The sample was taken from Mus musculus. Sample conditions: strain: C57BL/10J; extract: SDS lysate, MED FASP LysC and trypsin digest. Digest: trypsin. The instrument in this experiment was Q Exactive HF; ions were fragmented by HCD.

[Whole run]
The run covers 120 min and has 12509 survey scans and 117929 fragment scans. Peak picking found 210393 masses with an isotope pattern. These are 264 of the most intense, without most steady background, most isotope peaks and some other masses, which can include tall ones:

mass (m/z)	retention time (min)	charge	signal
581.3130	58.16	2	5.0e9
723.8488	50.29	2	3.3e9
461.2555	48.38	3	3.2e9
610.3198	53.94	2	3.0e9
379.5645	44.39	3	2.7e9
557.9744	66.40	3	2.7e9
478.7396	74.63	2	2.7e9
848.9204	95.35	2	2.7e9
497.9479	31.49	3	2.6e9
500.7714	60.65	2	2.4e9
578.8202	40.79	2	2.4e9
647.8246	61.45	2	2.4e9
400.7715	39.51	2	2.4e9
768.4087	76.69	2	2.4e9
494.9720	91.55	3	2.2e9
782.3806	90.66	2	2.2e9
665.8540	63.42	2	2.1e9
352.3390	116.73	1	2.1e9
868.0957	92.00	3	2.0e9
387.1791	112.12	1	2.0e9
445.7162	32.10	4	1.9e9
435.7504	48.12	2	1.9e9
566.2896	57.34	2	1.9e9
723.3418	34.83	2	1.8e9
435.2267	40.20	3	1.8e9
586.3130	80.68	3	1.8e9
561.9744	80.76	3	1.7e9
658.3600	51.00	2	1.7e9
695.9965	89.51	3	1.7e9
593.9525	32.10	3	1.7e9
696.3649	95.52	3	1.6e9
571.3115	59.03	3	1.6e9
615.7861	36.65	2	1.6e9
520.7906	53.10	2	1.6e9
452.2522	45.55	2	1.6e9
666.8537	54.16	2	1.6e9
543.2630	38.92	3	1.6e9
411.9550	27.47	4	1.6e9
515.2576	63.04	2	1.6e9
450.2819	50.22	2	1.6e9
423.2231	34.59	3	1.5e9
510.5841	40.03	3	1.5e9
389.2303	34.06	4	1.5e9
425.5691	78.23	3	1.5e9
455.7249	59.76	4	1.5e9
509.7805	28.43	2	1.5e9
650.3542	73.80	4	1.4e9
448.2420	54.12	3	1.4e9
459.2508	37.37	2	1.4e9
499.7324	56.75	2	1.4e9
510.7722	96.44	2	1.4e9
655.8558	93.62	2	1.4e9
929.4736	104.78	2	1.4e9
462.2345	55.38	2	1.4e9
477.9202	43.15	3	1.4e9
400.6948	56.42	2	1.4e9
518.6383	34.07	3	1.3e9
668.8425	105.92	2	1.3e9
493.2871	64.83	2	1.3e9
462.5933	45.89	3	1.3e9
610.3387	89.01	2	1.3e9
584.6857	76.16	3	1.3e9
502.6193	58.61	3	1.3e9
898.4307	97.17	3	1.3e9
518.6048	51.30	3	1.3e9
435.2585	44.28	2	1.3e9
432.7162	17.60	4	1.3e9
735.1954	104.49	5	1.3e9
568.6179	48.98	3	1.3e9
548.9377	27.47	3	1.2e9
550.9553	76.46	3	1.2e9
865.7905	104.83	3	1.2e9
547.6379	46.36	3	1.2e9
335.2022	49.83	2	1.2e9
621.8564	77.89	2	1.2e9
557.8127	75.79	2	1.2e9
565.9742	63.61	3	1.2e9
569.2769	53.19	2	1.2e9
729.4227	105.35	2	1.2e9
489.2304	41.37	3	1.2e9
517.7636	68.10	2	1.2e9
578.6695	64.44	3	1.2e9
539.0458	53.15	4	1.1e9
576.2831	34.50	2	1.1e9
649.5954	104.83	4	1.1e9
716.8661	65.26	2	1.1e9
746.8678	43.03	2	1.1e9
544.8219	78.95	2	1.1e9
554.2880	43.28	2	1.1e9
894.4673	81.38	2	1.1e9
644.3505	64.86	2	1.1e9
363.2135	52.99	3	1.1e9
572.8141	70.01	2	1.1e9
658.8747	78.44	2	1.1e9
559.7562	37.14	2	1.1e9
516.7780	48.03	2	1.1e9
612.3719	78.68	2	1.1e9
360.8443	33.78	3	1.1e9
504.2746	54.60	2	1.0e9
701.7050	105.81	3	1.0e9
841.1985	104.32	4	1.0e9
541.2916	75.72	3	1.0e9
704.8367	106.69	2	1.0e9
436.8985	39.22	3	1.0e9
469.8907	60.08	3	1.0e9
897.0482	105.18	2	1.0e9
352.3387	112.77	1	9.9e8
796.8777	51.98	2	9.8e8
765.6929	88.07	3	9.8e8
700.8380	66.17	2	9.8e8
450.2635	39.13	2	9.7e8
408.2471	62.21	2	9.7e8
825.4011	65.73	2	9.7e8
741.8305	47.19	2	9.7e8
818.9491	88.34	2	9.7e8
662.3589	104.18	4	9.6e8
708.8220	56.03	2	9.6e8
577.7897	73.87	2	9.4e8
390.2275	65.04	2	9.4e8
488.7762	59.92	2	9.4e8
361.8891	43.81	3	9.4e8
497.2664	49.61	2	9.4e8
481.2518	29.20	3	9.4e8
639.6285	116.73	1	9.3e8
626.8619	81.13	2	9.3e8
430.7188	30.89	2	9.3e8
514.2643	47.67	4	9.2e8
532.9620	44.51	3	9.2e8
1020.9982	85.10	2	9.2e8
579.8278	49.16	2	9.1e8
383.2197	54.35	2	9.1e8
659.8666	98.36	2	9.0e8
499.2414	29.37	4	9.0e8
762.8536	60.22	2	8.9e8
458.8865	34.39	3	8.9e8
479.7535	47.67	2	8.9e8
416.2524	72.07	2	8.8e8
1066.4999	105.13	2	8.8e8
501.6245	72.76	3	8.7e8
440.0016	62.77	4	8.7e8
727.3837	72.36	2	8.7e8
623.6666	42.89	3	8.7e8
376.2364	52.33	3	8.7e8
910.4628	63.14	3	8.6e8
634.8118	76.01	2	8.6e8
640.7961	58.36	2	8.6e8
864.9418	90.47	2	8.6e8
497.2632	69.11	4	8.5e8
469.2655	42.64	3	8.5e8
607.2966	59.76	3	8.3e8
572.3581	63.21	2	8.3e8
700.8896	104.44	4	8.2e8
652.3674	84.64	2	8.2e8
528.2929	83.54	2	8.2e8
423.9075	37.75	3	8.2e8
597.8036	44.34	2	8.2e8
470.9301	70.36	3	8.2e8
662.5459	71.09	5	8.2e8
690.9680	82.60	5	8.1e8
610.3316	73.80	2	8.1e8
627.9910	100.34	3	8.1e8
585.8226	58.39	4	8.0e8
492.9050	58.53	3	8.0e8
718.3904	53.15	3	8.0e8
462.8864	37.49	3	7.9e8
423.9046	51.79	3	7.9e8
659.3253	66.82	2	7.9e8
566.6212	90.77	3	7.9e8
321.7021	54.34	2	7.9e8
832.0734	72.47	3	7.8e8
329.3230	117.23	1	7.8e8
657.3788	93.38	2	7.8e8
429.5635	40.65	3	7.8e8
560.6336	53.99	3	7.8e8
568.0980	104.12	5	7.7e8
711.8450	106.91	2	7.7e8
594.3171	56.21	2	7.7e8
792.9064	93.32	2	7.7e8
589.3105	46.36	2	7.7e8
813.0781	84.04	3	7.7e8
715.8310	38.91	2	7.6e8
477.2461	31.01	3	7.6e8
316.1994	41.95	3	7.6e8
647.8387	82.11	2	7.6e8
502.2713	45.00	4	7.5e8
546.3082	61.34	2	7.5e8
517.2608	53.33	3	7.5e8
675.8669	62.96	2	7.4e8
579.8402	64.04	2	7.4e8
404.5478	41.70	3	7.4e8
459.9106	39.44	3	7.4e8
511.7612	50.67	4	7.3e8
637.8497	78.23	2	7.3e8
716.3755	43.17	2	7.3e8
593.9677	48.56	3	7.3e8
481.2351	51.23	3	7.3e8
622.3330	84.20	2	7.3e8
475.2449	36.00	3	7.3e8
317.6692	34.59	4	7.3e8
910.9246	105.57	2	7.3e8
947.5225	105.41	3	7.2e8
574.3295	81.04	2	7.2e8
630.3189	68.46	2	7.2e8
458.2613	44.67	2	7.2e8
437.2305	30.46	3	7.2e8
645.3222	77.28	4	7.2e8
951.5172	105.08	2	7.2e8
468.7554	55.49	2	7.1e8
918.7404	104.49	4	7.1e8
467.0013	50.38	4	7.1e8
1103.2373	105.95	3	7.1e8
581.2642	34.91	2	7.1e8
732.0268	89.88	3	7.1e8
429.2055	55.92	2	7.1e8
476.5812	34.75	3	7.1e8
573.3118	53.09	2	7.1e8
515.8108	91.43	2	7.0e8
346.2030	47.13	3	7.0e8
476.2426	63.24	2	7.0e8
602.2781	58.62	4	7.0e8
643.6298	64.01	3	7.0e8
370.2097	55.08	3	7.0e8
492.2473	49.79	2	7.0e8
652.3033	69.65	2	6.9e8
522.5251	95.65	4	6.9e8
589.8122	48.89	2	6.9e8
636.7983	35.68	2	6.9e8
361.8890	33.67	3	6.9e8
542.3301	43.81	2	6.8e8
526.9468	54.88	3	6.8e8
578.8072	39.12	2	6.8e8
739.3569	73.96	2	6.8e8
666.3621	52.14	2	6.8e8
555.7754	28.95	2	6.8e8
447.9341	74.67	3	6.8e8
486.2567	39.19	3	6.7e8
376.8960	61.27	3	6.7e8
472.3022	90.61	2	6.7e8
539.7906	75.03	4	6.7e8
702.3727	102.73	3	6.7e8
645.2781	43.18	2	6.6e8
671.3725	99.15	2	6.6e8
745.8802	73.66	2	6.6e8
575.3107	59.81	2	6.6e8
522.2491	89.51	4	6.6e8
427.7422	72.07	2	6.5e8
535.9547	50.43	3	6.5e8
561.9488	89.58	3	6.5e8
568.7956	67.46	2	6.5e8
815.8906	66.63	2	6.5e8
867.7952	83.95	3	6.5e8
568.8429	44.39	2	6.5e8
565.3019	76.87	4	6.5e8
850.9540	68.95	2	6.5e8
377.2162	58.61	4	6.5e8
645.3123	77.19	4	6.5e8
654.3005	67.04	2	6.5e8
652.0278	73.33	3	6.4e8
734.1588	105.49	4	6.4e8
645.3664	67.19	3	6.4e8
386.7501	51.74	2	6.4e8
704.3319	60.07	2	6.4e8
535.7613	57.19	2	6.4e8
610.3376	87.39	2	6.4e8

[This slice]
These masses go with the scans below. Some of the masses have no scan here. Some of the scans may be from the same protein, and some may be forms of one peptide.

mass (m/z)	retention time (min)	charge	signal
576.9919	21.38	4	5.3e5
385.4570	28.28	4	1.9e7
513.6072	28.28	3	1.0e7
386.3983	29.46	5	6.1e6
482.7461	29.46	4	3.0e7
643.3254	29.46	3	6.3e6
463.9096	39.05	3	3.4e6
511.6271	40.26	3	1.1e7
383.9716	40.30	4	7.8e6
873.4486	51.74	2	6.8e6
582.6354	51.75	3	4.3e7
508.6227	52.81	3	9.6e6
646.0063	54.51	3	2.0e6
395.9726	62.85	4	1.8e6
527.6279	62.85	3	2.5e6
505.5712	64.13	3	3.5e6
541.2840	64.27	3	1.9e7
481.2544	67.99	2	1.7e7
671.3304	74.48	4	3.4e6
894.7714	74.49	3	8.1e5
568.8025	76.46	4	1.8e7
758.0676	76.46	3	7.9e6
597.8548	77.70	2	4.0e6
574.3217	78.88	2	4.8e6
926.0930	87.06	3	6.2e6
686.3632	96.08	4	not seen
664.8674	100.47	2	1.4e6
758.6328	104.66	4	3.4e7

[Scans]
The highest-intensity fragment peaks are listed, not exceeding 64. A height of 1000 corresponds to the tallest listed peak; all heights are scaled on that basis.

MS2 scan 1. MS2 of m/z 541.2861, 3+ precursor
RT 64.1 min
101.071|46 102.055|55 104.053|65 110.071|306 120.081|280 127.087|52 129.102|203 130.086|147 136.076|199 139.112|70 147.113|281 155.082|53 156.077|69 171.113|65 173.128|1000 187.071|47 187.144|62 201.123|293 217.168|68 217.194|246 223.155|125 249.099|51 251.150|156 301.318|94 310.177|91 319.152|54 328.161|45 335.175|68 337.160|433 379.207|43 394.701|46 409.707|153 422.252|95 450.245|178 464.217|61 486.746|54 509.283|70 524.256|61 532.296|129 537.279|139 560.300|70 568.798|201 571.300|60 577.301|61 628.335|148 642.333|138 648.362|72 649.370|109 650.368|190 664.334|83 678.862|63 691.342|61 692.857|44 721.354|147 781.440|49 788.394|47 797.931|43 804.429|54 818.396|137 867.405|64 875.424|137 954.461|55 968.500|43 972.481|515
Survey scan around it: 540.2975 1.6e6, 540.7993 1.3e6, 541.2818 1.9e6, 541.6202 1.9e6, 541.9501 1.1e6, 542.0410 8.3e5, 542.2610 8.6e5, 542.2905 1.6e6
Ions assigned:
147.113  y1 +K
335.175  y3 +GM
464.217  y4 +E
577.301  y5 +I
664.334  y6 +S
721.354  y7 +G
409.707  y8^2+ +P
875.424  y9 +G
972.481  y10 +P
486.746  y10^2+
201.123  b2 +SL
537.279  b5 +AQH
650.368  b6 +I
804.429  b8 +PG
129.102  y1-H2O
130.086  y1-NH3
571.300  b12-NH3^2+
173.128  a2
509.283  a5
127.087  int PG-CO
155.082  int PG
187.071  int EG
223.155  int HI-CO
251.150  int HI
337.160  int AQH
379.207  int QHI
450.245  int LAQH
101.071  imm. Q
102.055  imm. E
104.053  imm. M
110.071  imm. H
Peptide call: SLAQHIPGPGSIEGMK
Conf.: 99%
From: Syntaxin-binding protein 5-like (Stxbp5l, Q5DQR4)

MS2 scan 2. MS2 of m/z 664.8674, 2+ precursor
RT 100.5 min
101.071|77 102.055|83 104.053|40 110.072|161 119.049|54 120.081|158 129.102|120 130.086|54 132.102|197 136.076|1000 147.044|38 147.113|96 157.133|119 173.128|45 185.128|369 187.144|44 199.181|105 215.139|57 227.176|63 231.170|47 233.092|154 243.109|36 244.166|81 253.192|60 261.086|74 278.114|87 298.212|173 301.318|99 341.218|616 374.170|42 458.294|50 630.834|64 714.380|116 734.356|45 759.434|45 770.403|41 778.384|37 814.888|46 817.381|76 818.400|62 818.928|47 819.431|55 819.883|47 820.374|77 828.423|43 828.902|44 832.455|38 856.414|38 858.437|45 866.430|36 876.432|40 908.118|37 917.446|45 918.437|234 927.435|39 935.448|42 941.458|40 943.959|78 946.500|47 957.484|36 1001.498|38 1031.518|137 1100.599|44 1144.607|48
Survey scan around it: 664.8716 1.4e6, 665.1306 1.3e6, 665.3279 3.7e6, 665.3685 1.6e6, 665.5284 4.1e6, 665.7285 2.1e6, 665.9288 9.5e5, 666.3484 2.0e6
Ions assigned:
147.113  y1 +K
244.166  y2 +P
341.218  y3 +P
714.380  y6 +PFE
918.437  y8 +TC
1031.518  y9 +L
1144.607  y10 +I
185.128  b2 +IA
298.212  b3 +I
129.102  y1-H2O
130.086  y1-NH3
157.133  a2
374.170  int PFE
102.055  imm. E
120.081  imm. F
Peptide call: IAILTCPFEPPK
Conf.: 99%
From: T-complex protein 1 subunit epsilon (Cct5, P80316)

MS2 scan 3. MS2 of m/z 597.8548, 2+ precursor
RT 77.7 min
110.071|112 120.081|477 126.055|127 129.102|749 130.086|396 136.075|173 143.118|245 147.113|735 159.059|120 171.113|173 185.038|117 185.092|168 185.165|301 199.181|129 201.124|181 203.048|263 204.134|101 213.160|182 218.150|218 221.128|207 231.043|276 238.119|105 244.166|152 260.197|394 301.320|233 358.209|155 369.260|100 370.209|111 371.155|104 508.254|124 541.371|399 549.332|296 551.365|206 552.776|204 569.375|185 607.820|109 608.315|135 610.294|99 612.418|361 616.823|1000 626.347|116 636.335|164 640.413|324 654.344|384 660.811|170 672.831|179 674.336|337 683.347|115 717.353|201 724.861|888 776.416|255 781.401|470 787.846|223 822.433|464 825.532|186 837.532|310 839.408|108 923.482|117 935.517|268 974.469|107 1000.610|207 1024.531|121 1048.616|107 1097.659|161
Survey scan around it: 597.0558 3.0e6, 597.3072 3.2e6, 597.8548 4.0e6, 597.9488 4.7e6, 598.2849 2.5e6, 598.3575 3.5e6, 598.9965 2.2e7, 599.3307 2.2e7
Ions assigned:
147.113  y1 +K
260.197  y2 +L
185.092  b2 +SP
822.433  b9
935.517  b10 +L
129.102  y1-H2O
130.086  y1-NH3
Peptide call: SPPAGADLLLLK
Conf.: 55%
Other possibilities: PPSATSIPAILK (confidence 10%); PSPAGADLLLLK (confidence 5%)
From: Ankyrin repeat domain 48 (Ankrd48, D3Z4K0), if the peptide is right

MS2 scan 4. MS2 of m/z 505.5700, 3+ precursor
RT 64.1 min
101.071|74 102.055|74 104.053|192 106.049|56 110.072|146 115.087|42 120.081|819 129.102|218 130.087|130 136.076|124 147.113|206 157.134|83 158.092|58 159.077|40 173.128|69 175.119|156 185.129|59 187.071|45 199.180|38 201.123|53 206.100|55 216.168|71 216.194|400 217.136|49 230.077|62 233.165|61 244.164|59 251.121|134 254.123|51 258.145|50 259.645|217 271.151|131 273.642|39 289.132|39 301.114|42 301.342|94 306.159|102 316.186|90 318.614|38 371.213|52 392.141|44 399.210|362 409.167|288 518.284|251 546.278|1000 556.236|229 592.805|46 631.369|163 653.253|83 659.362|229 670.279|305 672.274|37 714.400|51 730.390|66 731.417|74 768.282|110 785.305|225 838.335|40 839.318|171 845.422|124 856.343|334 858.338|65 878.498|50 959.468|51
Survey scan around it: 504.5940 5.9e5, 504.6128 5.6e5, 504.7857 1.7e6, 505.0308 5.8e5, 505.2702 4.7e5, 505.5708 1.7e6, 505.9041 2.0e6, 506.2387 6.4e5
Ions assigned:
175.119  y1 +R
306.159  y2 +M
409.167  y3 +C
556.236  y4 +F
670.279  y5 +N
785.305  y6 +D
856.343  y7 +A
271.151  b2 +NR
399.210  b3 +Q
546.278  b4 +F
273.642  b4^2+
659.362  b5 +I
845.422  b7 +AD
959.468  b8 +N
158.092  y1-NH3
289.132  y2-NH3
392.141  y3-NH3
653.253  y5-NH3
768.282  y6-NH3
838.335  y7-H2O
839.318  y7-NH3
254.123  b2-NH3
371.213  a3
518.284  a4
631.369  a5
157.134  int IA-CO
159.077  int AD-CO
185.129  int IA
187.071  int AD
230.077  int DN
301.114  int ADN
101.071  imm. Q
104.053  imm. M
120.081  imm. F
Peptide call: NRQFIADNFCMR
Conf.: 99%
From: Syntaxin-binding protein 5-like (Stxbp5l, Q5DQR4)

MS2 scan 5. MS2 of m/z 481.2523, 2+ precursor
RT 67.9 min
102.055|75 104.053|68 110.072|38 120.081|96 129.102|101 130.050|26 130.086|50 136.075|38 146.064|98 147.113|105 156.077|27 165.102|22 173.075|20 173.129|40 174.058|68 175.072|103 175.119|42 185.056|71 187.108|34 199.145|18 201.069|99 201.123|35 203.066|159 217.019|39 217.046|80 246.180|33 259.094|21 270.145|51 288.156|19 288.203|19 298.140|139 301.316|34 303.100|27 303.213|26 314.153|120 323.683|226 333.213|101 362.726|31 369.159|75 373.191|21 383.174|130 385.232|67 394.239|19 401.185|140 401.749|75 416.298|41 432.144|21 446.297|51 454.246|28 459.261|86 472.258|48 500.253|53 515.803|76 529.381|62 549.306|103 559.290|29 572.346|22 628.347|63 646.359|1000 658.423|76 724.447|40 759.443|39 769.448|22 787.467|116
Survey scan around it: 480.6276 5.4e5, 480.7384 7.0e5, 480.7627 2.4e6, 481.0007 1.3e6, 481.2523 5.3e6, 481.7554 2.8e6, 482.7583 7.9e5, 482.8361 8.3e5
Ions assigned:
147.113  y1 +K
246.180  y2 +V
333.213  y3 +S
446.297  y4 +L
549.306  y5 +C
646.359  y6 +P
323.683  y6^2+
759.443  y7 +I
203.066  b2 +DS
129.102  y1-H2O
130.086  y1-NH3
628.347  y6-H2O
185.056  b2-H2O
298.140  b3-H2O
175.072  a2
288.156  a3
173.075  int PC-CO
173.129  int SI-CO
187.108  int SV
201.069  int PC
201.123  int SI
314.153  int IPC
401.185  int SIPC
500.253  int PCLSV
Peptide call: DSIPCLSVK
Conf.: 90%
From: Syntaxin-binding protein 5-like (Stxbp5l, Q5DQR4)

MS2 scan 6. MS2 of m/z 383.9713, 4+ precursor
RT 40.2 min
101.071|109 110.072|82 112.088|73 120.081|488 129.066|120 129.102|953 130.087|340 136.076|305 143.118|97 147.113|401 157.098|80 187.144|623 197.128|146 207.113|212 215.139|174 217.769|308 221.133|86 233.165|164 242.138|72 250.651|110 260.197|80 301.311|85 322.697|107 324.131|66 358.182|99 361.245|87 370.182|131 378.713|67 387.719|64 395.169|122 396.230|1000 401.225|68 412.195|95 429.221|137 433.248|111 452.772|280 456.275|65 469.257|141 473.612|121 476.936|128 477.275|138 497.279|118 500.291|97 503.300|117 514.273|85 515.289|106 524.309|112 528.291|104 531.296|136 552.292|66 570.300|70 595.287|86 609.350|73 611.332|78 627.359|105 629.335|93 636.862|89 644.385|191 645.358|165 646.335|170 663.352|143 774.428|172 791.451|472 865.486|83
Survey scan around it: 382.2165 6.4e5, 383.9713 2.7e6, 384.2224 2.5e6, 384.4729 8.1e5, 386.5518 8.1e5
Ions assigned:
147.113  y1 +K
531.296  y5
644.385  y6 +I
322.697  y6^2+
791.451  y7 +F
396.230  y7^2+
452.772  y8^2+ +I
503.300  y9^2+ +T
473.612  y13^3+
358.182  b3 +NSR
429.221  b4 +A
528.291  b5 +V
629.335  b6 +T
636.862  b12^2+
129.102  y1-H2O
130.087  y1-NH3
514.273  y5-NH3
627.359  y6-NH3
774.428  y7-NH3
387.719  y7-NH3^2+
412.195  b4-NH3
611.332  b6-H2O
401.225  a4
500.291  a5
187.144  int TI-CO
197.128  int TI-H2O
215.139  int TI
112.088  imm. R-NH3
120.081  imm. F
Peptide call: NSRAVTIFIRGGNK
Conf.: 99%
From: T-complex protein 1 subunit epsilon (Cct5, P80316)

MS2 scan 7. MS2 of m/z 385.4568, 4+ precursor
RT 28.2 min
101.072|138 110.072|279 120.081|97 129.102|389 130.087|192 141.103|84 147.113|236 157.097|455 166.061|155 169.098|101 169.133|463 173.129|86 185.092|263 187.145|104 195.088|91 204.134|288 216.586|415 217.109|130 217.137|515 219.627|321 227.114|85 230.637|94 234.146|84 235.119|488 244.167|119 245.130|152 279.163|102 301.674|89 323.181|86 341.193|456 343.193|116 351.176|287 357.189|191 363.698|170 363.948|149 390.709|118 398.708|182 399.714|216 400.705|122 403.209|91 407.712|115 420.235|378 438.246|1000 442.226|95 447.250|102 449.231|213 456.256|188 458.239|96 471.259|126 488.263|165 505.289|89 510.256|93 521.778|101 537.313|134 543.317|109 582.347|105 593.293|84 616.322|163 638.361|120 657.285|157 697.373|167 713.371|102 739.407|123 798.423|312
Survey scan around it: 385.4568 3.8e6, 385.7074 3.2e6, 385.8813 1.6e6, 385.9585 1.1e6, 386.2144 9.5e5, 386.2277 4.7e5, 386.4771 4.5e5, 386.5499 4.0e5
Ions assigned:
147.113  y1 +K
204.134  y2 +G
341.193  y3 +H
438.246  y4 +P
219.627  y4^2+
537.313  y5 +V
638.361  y6 +T
739.407  y7 +T
363.698  y13^4+
185.092  b2 +SP
400.705  b7^2+
129.102  y1-H2O
130.087  y1-NH3
323.181  y3-H2O
420.235  y4-H2O
442.226  b8-H2O^2+
157.097  a2
488.263  int SRPF
713.371  int PSRPFQ
101.072  imm. Q
110.072  imm. H
120.081  imm. F
363.948  y13^4+ isotope
Peptide call: SPSRPFQTTVPHGK
Conf.: 99%
From: Syntaxin-binding protein 5-like (Stxbp5l, Q5DQR4)

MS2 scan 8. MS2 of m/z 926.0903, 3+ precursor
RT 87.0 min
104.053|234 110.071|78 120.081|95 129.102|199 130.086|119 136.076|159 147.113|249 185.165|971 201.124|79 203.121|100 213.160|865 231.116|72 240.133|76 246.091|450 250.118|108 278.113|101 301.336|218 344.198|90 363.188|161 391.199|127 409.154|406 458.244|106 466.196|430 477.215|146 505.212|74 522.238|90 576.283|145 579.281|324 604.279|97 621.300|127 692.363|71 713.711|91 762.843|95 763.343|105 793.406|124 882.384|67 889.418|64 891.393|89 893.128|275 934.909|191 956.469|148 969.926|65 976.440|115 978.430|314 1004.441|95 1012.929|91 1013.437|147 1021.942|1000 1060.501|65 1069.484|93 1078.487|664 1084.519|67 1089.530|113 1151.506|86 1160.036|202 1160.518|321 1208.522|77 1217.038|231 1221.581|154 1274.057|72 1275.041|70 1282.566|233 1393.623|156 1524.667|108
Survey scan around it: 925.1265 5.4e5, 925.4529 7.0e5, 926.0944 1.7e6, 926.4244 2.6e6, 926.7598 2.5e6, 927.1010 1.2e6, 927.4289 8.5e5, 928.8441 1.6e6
Ions assigned:
147.113  y1 +K
363.188  y3 +SE
466.196  y4 +C
579.281  y5 +I
692.363  y6 +I
793.406  y7 +T
956.469  y8 +Y
1084.519  y9 +Q
1221.581  y10 +H
1393.623  y12 +GD
1524.667  y13 +M
762.843  y13^2+
891.393  y15^2+ +QE
934.909  y16^2+ +S
978.430  y17^2+ +S
1021.942  y18^2+ +S
1078.487  y19^2+ +L
1160.036  y20^2+ +Y
1217.038  y21^2+ +N
1282.566  y22^2+ +M
213.160  b2 +LV
344.198  b3 +M
458.244  b4 +N
621.300  b5 +Y
129.102  y1-H2O
130.086  y1-NH3
882.384  y15-H2O^2+
969.926  y17-NH3^2+
1012.929  y18-H2O^2+
1013.437  y18-NH3^2+
1069.484  y19-H2O^2+
1151.506  y20-NH3^2+
1208.522  y21-NH3^2+
1274.057  y22-NH3^2+
604.279  b5-NH3
185.165  a2
201.124  int LS
203.121  int VM-CO
231.116  int VM
246.091  int MN
250.118  int NY-CO
278.113  int NY
391.199  int NYL
409.154  int MNY
522.238  int MNYL
104.053  imm. M
110.071  imm. H
136.076  imm. Y
763.343  y13^2+ isotope
Peptide call: LVMNYLSSSQEMGDHQYTIICSEK
Conf.: 99%
From: a variant or close relative of Syntaxin-binding protein 5-like (Stxbp5l, Q5DQR4)

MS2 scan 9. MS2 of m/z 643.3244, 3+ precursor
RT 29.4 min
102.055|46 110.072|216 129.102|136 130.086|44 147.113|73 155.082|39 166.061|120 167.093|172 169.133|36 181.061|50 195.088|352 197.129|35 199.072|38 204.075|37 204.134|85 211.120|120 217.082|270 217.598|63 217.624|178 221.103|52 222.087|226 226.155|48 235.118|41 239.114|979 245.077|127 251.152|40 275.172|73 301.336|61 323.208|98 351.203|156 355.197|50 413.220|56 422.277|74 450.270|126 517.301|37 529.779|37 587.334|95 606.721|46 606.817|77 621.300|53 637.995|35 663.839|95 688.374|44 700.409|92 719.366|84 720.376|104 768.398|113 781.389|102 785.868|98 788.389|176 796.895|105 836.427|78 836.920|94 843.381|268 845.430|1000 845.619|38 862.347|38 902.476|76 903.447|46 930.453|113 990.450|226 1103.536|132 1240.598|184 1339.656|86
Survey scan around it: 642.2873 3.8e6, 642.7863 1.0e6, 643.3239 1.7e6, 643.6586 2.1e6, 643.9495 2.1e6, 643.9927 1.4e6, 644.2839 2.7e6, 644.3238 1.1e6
Ions assigned:
147.113  y1 +K
204.134  y2 +G
167.093  y3^2+ +E
788.389  y7
990.450  y9 +SD
1103.536  y10 +L
1240.598  y11 +H
1339.656  y12 +V
768.398  y14^2+ +PV
796.895  y15^2+ +G
845.430  y16^2+ +P
239.114  b2 +TH
688.374  b7
413.220  b8^2+ +H
129.102  y1-H2O
130.086  y1-NH3
836.427  y16-H2O^2+
836.920  y16-NH3^2+
221.103  b2-H2O
211.120  a2
155.082  int PG
169.133  int PV-CO
197.129  int PV
217.082  int DE-CO
235.118  int HP
245.077  int DE
251.152  int HL
351.203  int PGPV
450.270  int PGPVV
587.334  int PGPVVH
102.055  imm. E
110.072  imm. H
Peptide call: THPGPVVHLSDSPRDEGK
Conf.: 99%
From: Syntaxin-binding protein 5-like (Stxbp5l, Q5DQR4)

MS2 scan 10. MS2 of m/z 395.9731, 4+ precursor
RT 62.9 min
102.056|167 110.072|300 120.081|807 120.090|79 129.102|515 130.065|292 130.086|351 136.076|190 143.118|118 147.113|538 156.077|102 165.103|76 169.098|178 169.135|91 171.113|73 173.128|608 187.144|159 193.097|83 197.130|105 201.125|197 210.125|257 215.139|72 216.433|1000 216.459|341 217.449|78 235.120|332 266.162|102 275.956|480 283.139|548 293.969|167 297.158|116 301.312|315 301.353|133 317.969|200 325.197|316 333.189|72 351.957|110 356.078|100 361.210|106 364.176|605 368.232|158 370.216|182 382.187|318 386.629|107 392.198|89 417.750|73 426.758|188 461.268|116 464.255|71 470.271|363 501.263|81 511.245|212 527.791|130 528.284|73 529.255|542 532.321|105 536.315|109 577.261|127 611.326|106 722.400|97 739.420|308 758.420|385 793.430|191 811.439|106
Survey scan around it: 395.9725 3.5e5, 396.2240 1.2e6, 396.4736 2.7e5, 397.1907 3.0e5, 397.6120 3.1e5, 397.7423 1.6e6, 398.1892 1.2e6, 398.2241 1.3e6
Ions assigned:
147.113  y1 +K
739.420  y6
370.216  y6^2+
426.758  y7^2+ +L
470.271  y8^2+ +S
722.400  y12^2+
235.120  b2 +HP
382.187  b3 +F
529.255  b4 +F
129.102  y1-H2O
130.086  y1-NH3
266.162  y2-H2O
333.189  y5-NH3^2+
361.210  y6-H2O^2+
417.750  y7-H2O^2+
461.268  y8-H2O^2+
364.176  b3-H2O
511.245  b4-H2O
501.263  a4
392.198  int PFF
102.056  imm. E
110.072  imm. H
120.081  imm. F
Peptide call: HPFFLSLGERIHK
Conf.: 99%
From: Cyclin-dependent kinase 16 (Cdk16, Q04735)

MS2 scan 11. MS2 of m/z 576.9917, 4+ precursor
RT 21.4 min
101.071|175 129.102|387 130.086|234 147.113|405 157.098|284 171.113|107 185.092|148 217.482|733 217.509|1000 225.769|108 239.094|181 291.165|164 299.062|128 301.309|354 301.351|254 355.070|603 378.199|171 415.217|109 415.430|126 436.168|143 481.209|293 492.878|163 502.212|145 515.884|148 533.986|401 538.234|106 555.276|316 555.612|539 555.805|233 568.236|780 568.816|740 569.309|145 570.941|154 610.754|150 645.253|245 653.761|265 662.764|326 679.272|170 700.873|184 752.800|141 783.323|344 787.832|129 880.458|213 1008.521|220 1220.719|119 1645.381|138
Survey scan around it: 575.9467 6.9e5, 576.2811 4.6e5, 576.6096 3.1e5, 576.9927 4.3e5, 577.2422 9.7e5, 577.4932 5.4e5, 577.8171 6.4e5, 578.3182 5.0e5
Ions assigned:
147.113  y1 +K
291.165  y3 +SG
378.199  y4 +S
481.209  y5 +C
568.236  y6 +S
783.323  y8 +SQ
185.092  b2 +SP
662.764  b13^2+
129.102  y1-H2O
130.086  y1-NH3
679.272  y7-NH3
653.761  b13-H2O^2+
752.800  b15-H2O^2+
157.098  a2
101.071  imm. Q
Peptide call: SPTSDHVN[+0.9840]GHCTSPTSQSCSSGK
Conf.: 90%
From: Syntaxin-binding protein 5-like (Stxbp5l, Q5DQR4)

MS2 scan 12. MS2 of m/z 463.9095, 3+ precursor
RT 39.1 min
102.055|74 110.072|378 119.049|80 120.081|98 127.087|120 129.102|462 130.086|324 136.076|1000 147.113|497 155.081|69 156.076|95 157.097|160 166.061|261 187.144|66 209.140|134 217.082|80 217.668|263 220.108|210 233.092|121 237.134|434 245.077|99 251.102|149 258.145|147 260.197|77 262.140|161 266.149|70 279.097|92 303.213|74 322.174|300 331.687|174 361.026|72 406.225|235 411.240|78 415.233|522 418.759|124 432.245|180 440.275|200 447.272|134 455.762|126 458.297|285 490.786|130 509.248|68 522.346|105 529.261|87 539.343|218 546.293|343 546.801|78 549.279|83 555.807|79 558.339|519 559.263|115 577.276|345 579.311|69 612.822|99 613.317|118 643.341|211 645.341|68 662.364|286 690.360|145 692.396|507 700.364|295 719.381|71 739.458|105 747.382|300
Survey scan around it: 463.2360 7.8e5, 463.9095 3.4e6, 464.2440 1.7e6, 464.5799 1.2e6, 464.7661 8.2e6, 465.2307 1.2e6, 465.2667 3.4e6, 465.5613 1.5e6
Ions assigned:
147.113  y1 +K
262.140  y2 +D
432.245  y4 +GL
546.293  y5 +N
643.341  y6 +P
322.174  y6^2+
700.364  y7 +G
579.311  y11^2+
577.276  b5
690.360  b6 +L
747.382  b7 +G
129.102  y1-H2O
130.086  y1-NH3
529.261  y5-NH3
559.263  b5-H2O
549.279  a5
662.364  a6
258.145  int SLG
Peptide call: TMRTSLGPNGLDK
Conf.: 99%
From: T-complex protein 1 subunit epsilon (Cct5, P80316)

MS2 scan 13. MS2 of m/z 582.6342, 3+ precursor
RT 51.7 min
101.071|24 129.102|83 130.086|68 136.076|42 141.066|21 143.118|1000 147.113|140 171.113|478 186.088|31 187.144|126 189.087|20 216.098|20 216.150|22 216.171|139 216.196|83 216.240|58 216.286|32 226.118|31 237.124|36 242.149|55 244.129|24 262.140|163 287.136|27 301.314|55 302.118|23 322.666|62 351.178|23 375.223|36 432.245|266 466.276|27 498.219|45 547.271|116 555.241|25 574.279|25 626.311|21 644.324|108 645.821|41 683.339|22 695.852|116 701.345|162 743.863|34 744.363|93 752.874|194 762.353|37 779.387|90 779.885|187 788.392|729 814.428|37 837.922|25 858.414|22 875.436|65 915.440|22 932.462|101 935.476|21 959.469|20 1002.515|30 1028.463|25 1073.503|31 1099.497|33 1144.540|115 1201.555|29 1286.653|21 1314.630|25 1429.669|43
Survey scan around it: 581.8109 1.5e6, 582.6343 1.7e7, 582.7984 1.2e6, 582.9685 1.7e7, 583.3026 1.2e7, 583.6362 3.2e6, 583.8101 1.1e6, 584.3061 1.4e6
Against scan 12, the neutral mass is about 356.17 Da heavier. The peaks in common include that scan's y1, y2 and y4.
Ions assigned:
147.113  y1 +K
262.140  y2 +D
375.223  y3 +L
432.245  y4 +G
547.271  y5 +N[+0.9840]
644.324  y6 +P
322.666  y6^2+
701.345  y7 +G
351.178  y7^2+
814.428  y8 +L
1002.515  y10 +TS
695.852  y13^2+ +TMR
752.874  y14^2+ +N
788.392  y15^2+ +A
837.922  y16^2+ +V
171.113  b2 +AV
242.149  b3 +A
932.462  b9
129.102  y1-H2O
130.086  y1-NH3
244.129  y2-H2O
626.311  y6-H2O
683.339  y7-H2O
743.863  y14-H2O^2+
744.363  y14-NH3^2+
779.387  y15-H2O^2+
779.885  y15-NH3^2+
915.440  b9-NH3
143.118  a2
186.088  int AN
189.087  int TS
216.098  int NT
287.136  int ANT
498.219  int PN[+0.9840]GLD
Peptide call: AVANTMRTSLGPN[+0.9840]GLDK
Conf.: 99%
From: T-complex protein 1 subunit epsilon (Cct5, P80316)

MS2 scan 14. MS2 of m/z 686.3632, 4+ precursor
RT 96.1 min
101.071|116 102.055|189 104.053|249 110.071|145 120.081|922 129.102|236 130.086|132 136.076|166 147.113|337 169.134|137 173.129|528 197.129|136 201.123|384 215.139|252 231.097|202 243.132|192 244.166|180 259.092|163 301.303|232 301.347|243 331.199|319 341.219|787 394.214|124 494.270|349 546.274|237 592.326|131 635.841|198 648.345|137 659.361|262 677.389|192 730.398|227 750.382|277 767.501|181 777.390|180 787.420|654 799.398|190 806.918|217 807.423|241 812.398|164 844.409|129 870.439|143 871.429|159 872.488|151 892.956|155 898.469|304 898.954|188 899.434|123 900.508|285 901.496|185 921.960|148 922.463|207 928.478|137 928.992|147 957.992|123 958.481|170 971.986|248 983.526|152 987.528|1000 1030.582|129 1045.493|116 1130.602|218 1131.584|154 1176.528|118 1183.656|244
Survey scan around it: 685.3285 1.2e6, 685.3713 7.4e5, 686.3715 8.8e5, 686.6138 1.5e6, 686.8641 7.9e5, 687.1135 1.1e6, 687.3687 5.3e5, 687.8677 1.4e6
Ions assigned:
147.113  y1 +K
648.345  y5
777.390  y6 +E
987.528  y8 +PL
494.270  y8^2+
1183.656  y10 +PV
592.326  y10^2+
635.841  y11^2+ +S
750.382  y13^2+ +ND
806.918  y14^2+ +L
871.429  y15^2+ +E
921.960  y16^2+ +T
546.274  b4
659.361  b5 +I
730.398  b6 +A
787.420  b7 +G
394.214  b7^2+
900.508  b8 +L
1130.602  b10 +TE
983.526  b18^2+
129.102  y1-H2O
130.086  y1-NH3
169.134  int PV-CO
197.129  int PV
215.139  int LT
231.097  int TE
243.132  int EL
101.071  imm. Q
102.055  imm. E
120.081  imm. F
807.423  y14^2+ isotope
922.463  y16^2+ isotope
Peptide call: NRQFIAGLTELNDSPVPLELERCK
Conf.: 99%
From: a variant or close relative of Syntaxin-binding protein 5-like (Stxbp5l, Q5DQR4)

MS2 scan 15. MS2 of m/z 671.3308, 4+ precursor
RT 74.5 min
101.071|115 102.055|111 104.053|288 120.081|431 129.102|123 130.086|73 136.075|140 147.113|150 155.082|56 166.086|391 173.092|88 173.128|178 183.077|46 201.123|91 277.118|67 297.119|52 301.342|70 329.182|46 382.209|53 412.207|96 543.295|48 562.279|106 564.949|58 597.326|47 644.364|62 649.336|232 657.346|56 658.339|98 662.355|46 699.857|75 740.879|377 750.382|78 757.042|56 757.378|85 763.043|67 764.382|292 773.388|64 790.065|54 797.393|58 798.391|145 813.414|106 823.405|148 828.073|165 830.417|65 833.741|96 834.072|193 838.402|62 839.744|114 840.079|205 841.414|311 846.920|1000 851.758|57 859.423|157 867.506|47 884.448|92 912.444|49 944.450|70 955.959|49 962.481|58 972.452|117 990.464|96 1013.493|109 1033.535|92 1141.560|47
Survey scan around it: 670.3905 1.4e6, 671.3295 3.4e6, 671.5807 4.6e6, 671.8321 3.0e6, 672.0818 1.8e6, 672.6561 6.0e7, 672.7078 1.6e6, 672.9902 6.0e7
Ions assigned:
166.086  y1 +F
740.879  y13^2+
798.391  y14^2+ +D
846.920  y15^2+ +P
564.949  y15^3+
912.444  y16^2+ +M
955.959  y17^2+ +S
790.065  y21^3+
828.073  y22^3+ +N
851.758  y23^3+ +A
859.423  b8
990.464  b9 +M
763.043  b21^3+
839.744  b23^3+ +TE
277.118  y2-H2O
838.402  y15-NH3^2+
183.077  b2-H2O
297.119  b3-H2O
841.414  b8-H2O
972.452  b9-H2O
102.055  a1
173.092  a2
104.053  imm. M
120.081  imm. F
840.079  b23^3+ isotope
Peptide call: EANIRSTSMPDSGRPAFRVVDTEF
Conf.: 90%
From: Cyclin-dependent kinase 16 (Cdk16, Q04735)

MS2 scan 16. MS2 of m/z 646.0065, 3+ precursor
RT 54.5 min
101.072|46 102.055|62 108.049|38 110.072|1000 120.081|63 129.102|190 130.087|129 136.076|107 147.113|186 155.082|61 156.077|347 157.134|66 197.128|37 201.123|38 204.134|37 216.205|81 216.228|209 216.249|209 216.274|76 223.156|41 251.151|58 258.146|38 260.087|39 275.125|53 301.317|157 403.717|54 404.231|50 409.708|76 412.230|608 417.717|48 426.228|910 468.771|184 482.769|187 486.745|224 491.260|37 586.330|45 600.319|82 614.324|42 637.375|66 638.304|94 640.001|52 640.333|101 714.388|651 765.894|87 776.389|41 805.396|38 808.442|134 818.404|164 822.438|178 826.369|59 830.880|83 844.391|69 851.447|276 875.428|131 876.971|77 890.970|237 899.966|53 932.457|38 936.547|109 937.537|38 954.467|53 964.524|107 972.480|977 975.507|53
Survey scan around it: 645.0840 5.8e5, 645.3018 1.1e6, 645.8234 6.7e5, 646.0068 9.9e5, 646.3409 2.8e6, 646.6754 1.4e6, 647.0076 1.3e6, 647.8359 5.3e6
Compared with scan 1, the neutral mass is about 314.16 Da heavier. Shared peaks include that scan's y1, y8^2+, y9, y10 and y10^2+. Shifted by that mass: scan 1's b5 to 851.447 (b8 here), b6 to 964.524 (b9 here).
Ions assigned:
147.113  y1 +K
818.404  y8
409.708  y8^2+
875.428  y9 +G
972.480  y10 +P
486.745  y10^2+
586.330  b6
714.388  b7 +Q
851.447  b8 +H
426.228  b8^2+
964.524  b9 +I
482.769  b9^2+
129.102  y1-H2O
130.087  y1-NH3
954.467  y10-H2O
417.717  b8-NH3^2+
640.001  p-H2O^3+
640.333  p-NH3^3+
155.082  int PG
201.123  int SL
223.156  int HI-CO
251.151  int HI
258.146  int GSI
101.072  imm. Q
102.055  imm. E
110.072  imm. H
Peptide call: ASRSLAQHIPGPGSIEGMK
Conf.: 90%
From: Syntaxin-binding protein 5-like (Stxbp5l, Q5DQR4)

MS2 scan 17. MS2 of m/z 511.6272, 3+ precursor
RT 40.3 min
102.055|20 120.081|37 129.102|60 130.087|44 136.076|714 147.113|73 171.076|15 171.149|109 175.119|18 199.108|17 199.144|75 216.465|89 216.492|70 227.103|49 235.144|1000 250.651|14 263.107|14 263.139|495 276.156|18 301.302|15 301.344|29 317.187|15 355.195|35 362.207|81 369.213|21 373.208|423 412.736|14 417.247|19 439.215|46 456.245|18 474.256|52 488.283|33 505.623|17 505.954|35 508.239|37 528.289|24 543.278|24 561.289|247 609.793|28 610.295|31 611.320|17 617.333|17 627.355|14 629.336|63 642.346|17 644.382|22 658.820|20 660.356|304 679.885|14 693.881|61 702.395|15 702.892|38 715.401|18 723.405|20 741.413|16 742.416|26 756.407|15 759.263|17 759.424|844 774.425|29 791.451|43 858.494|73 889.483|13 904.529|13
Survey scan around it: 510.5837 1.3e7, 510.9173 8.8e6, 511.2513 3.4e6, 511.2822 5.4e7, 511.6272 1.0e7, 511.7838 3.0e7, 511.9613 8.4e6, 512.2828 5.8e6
Same neutral mass as scan 6, at another charge and at about the same time. Recurring here: that scan's b5, b6, y1, y6 and y7.
Ions assigned:
147.113  y1 +K
644.382  y6
791.451  y7 +F
904.529  y8 +I
528.289  b5
629.336  b6 +T
742.416  b7 +I
889.483  b8 +F
693.881  b13^2+
129.102  y1-H2O
130.087  y1-NH3
627.355  y6-NH3
774.425  y7-NH3
611.320  b6-H2O
505.623  p-H2O^3+
505.954  p-NH3^3+
120.081  imm. F
Peptide call: NSRAVTIFIRGGNK
Conf.: 90%
From: T-complex protein 1 subunit epsilon (Cct5, P80316)

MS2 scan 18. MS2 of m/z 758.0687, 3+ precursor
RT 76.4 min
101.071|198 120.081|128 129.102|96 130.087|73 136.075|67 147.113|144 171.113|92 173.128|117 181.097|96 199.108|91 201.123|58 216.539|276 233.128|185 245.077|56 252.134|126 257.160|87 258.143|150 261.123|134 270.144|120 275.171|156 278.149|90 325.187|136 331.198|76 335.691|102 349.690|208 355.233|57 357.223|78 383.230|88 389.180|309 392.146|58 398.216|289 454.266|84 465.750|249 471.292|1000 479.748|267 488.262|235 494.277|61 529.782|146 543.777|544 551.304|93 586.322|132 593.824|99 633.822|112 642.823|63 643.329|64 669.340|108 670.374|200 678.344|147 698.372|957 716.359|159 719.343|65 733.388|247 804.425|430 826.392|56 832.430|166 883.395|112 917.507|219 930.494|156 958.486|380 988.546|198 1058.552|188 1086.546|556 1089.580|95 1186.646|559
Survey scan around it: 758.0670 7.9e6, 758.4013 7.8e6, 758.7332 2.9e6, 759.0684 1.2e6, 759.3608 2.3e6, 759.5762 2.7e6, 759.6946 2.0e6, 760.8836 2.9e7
Ions assigned:
147.113  y1 +K
275.171  y2 +Q
471.292  y4 +PV
586.322  y5 +D
733.388  y6 +F
804.425  y7 +A
917.507  y8 +L
988.546  y9 +A
1186.646  y11 +PT
593.824  y11^2+
201.123  b2 +TV
357.223  b3 +R
551.304  b5 +HG
698.372  b6 +F
349.690  b6^2+
398.216  b7^2+ +P
958.486  b8 +Y
479.748  b8^2+
1086.546  b9 +Q
543.777  b9^2+
642.823  b11^2+ +PT
678.344  b12^2+ +A
129.102  y1-H2O
130.087  y1-NH3
257.160  y2-H2O
258.143  y2-NH3
454.266  y4-NH3
716.359  y6-NH3
633.822  b11-H2O^2+
669.340  b12-H2O^2+
173.128  a2
670.374  a6
930.494  a8
1058.552  a9
171.113  int PT-CO
181.097  int PT-H2O
199.108  int PT
233.128  int PY-CO
252.134  int PTA-H2O
261.123  int PY
270.144  int PTA
325.187  int PVQ
383.230  int PTAL
389.180  int PYQ
101.071  imm. Q
120.081  imm. F
136.075  imm. Y
643.329  b11^2+ isotope
Peptide call: TVRHGFPYQPTALAFDPVQK
Conf.: 99%
From: Syntaxin-binding protein 5-like (Stxbp5l, Q5DQR4)

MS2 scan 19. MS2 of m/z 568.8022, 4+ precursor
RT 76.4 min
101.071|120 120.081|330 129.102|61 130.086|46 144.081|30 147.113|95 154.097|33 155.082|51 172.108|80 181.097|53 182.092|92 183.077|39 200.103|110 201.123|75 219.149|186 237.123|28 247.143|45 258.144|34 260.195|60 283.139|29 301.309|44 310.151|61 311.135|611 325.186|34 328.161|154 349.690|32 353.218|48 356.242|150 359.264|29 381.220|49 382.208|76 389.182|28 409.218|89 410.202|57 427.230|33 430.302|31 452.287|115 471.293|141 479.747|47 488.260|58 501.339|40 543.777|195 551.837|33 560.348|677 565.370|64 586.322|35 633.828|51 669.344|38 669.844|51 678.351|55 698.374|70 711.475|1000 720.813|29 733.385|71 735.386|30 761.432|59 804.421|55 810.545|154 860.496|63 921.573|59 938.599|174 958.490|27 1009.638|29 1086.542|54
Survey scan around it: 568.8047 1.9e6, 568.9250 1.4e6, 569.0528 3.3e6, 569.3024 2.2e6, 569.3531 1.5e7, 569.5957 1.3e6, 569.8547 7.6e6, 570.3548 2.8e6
The same neutral mass as scan 18, at another charge and at about the same time. Shared peaks include that scan's b9, b9^2+, b12^2+, y1, y4, y5, y6 and y7.
Ions assigned:
147.113  y1 +K
471.293  y4 +PVQ
586.322  y5 +D
733.385  y6 +F
804.421  y7 +A
201.123  b2 +TV
698.374  b6
349.690  b6^2+
958.490  b8 +PY
479.747  b8^2+
1086.542  b9 +Q
543.777  b9^2+
678.351  b12^2+ +PTA
129.102  y1-H2O
130.086  y1-NH3
258.144  y2-NH3
633.828  b11-H2O^2+
669.344  b12-H2O^2+
325.186  int PVQ
389.182  int PYQ
101.071  imm. Q
120.081  imm. F
669.844  b12-H2O^2+ isotope
Peptide call: TVRHGFPYQPTALAFDPVQK
Conf.: 99%
From: Syntaxin-binding protein 5-like (Stxbp5l, Q5DQR4)

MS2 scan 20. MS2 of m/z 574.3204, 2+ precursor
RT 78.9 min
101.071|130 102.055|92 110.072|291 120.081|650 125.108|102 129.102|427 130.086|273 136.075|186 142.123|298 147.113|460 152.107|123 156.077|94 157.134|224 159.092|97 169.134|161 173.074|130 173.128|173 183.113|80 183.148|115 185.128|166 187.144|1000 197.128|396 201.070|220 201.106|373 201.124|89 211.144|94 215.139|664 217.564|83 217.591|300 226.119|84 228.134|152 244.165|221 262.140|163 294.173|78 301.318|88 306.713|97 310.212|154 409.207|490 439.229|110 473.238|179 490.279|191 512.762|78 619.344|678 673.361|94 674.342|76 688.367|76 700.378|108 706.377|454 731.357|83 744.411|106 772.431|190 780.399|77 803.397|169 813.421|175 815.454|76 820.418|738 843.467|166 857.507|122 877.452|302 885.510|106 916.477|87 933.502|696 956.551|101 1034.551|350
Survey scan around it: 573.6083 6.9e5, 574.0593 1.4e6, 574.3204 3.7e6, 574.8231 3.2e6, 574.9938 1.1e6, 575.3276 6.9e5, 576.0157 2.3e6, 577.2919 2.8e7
Ions assigned:
147.113  y1 +K
262.140  y2 +D
409.207  y3 +F
619.344  y5 +PI
706.377  y6 +S
820.418  y7 +N
933.502  y8 +L
1034.551  y9 +T
215.139  b2 +LT
129.102  y1-H2O
130.086  y1-NH3
688.367  y6-H2O
803.397  y7-NH3
916.477  y8-NH3
197.128  b2-H2O
310.212  b3-H2O
187.144  a2
183.148  int PI-CO
211.144  int PI
228.134  int LN
473.238  int PIFD
120.081  imm. F
Peptide call: LTLNSPIFDK
Conf.: 99%
From: Cyclin-dependent kinase 16 (Cdk16, Q04735)

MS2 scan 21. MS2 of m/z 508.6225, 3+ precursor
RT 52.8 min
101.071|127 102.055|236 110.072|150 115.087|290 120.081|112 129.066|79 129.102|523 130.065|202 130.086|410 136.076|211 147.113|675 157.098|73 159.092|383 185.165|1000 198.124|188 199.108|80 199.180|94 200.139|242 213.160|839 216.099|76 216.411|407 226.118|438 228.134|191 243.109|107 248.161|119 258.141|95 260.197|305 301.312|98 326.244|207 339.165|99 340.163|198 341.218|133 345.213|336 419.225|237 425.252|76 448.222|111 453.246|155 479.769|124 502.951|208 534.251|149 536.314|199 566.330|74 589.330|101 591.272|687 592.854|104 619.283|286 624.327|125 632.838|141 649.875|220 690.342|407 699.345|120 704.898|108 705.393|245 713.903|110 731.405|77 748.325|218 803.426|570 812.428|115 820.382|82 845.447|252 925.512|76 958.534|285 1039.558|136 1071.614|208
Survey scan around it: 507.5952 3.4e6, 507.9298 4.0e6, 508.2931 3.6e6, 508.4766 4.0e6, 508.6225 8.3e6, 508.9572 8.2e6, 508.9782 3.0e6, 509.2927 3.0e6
Ions assigned:
147.113  y1 +K
260.197  y2 +L
731.405  y6
845.447  y7 +N
958.534  y8 +I
479.769  y8^2+
1071.614  y9 +L
536.314  y9^2+
592.854  y10^2+ +L
649.875  y11^2+ +N
713.903  y12^2+ +Q
226.118  b2 +PQ
340.163  b3 +N
453.246  b4 +L
566.330  b5 +L
632.838  b11^2+
129.102  y1-H2O
130.086  y1-NH3
704.898  y12-H2O^2+
705.393  y12-NH3^2+
624.327  b11-NH3^2+
198.124  a2
425.252  a4
502.951  p-NH3^3+
341.218  int NLL
101.071  imm. Q
102.055  imm. E
Peptide call: PQNLLINERGELK
Conf.: 99%
From: Cyclin-dependent kinase 16 (Cdk16, Q04735) (or a close relative)

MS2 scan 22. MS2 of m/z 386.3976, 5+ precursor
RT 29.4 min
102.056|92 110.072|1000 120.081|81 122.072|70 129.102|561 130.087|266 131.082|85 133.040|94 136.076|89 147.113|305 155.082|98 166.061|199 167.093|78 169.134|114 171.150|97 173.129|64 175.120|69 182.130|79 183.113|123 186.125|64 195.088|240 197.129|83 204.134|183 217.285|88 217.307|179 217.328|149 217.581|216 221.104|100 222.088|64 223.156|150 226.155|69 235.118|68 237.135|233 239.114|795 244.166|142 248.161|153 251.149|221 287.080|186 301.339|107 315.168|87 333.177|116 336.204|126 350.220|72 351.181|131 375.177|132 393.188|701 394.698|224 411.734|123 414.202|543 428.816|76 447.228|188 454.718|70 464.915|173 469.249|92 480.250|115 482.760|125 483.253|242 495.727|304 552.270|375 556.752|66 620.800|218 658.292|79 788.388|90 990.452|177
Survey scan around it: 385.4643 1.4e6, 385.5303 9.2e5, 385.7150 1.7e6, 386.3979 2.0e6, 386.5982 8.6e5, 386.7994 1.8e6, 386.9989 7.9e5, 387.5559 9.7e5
The same neutral mass as scan 9, in a different charge state and at about the same time. Shared peaks include scan 9's b2, y1, y2, y3^2+, y7 and y9.
Ions assigned:
147.113  y1 +K
204.134  y2 +G
333.177  y3 +E
167.093  y3^2+
351.181  y6^2+ +PRD
788.388  y7 +S
394.698  y7^2+
990.452  y9 +SD
495.727  y9^2+
552.270  y10^2+ +L
620.800  y11^2+ +H
414.202  y11^3+
447.228  y12^3+ +V
480.250  y13^3+ +V
239.114  b2 +TH
393.188  b4 +PG
129.102  y1-H2O
130.087  y1-NH3
186.125  y2-H2O
315.168  y3-H2O
221.104  b2-H2O
375.177  b4-H2O
155.082  int PG
169.134  int PV-CO
197.129  int PV
223.156  int HL-CO
235.118  int HP
237.135  int VH
251.149  int HL
336.204  int VVH
350.220  int VHL
102.056  imm. E
110.072  imm. H
Peptide call: THPGPVVHLSDSPRDEGK
Conf.: 99%
From: Syntaxin-binding protein 5-like (Stxbp5l, Q5DQR4)

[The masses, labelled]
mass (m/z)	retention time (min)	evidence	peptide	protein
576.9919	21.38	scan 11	SPTSDHVN[+0.9840]GHCTSPTSQSCSSGK	Stxbp5l
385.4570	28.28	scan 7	SPSRPFQTTVPHGK	Stxbp5l
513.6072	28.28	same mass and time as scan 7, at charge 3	SPSRPFQTTVPHGK	Stxbp5l
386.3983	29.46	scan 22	THPGPVVHLSDSPRDEGK	Stxbp5l
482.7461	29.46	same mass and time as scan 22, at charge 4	THPGPVVHLSDSPRDEGK	Stxbp5l
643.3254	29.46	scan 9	THPGPVVHLSDSPRDEGK	Stxbp5l
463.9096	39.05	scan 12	TMRTSLGPNGLDK	Cct5
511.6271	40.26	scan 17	NSRAVTIFIRGGNK	Cct5
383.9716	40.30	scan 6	NSRAVTIFIRGGNK	Cct5
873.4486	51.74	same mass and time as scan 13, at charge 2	AVANTMRTSLGPN[+0.9840]GLDK	Cct5
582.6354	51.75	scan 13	AVANTMRTSLGPN[+0.9840]GLDK	Cct5
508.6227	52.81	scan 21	PQNLLINERGELK	Cdk16 (or a close relative)
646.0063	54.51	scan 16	ASRSLAQHIPGPGSIEGMK	Stxbp5l
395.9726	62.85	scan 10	HPFFLSLGERIHK	Cdk16
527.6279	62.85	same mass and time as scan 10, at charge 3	HPFFLSLGERIHK	Cdk16
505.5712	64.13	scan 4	NRQFIADNFCMR	Stxbp5l
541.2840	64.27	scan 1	SLAQHIPGPGSIEGMK	Stxbp5l
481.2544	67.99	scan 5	DSIPCLSVK	Stxbp5l
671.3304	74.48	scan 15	EANIRSTSMPDSGRPAFRVVDTEF	Cdk16
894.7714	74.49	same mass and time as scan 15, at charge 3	EANIRSTSMPDSGRPAFRVVDTEF	Cdk16
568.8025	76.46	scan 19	TVRHGFPYQPTALAFDPVQK	Stxbp5l
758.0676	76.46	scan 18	TVRHGFPYQPTALAFDPVQK	Stxbp5l
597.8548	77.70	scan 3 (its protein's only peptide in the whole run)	SPPAGADLLLLK (uncertain)	Ankrd48, if the peptide is right (rests on one peptide)
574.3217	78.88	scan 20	LTLNSPIFDK	Cdk16
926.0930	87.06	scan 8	LVMNYLSSSQEMGDHQYTIICSEK	a variant or close relative of Stxbp5l
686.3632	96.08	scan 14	NRQFIAGLTELNDSPVPLELERCK	a variant or close relative of Stxbp5l
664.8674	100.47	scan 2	IAILTCPFEPPK	Cct5
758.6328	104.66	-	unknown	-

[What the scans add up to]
- Scans 1, 4, 5, 7, 8, 9, 11, 14, 16, 18, 19 and 22: 10 peptides of Syntaxin-binding protein 5-like (Stxbp5l, Q5DQR4) or of its close relatives.
- Scans 2, 6, 12, 13 and 17: 4 peptides of T-complex protein 1 subunit epsilon (Cct5, P80316). These scans cover residues 43-59, 248-259 and 379-392 of its 541 residues.
- Scans 10, 15, 20 and 21: 4 peptides of Cyclin-dependent kinase 16 (Cdk16, Q04735). These scans cover residues 134-143, 289-301, 443-455 and 473-496 of its 496 residues. 1 of the peptides could also come from a close relative.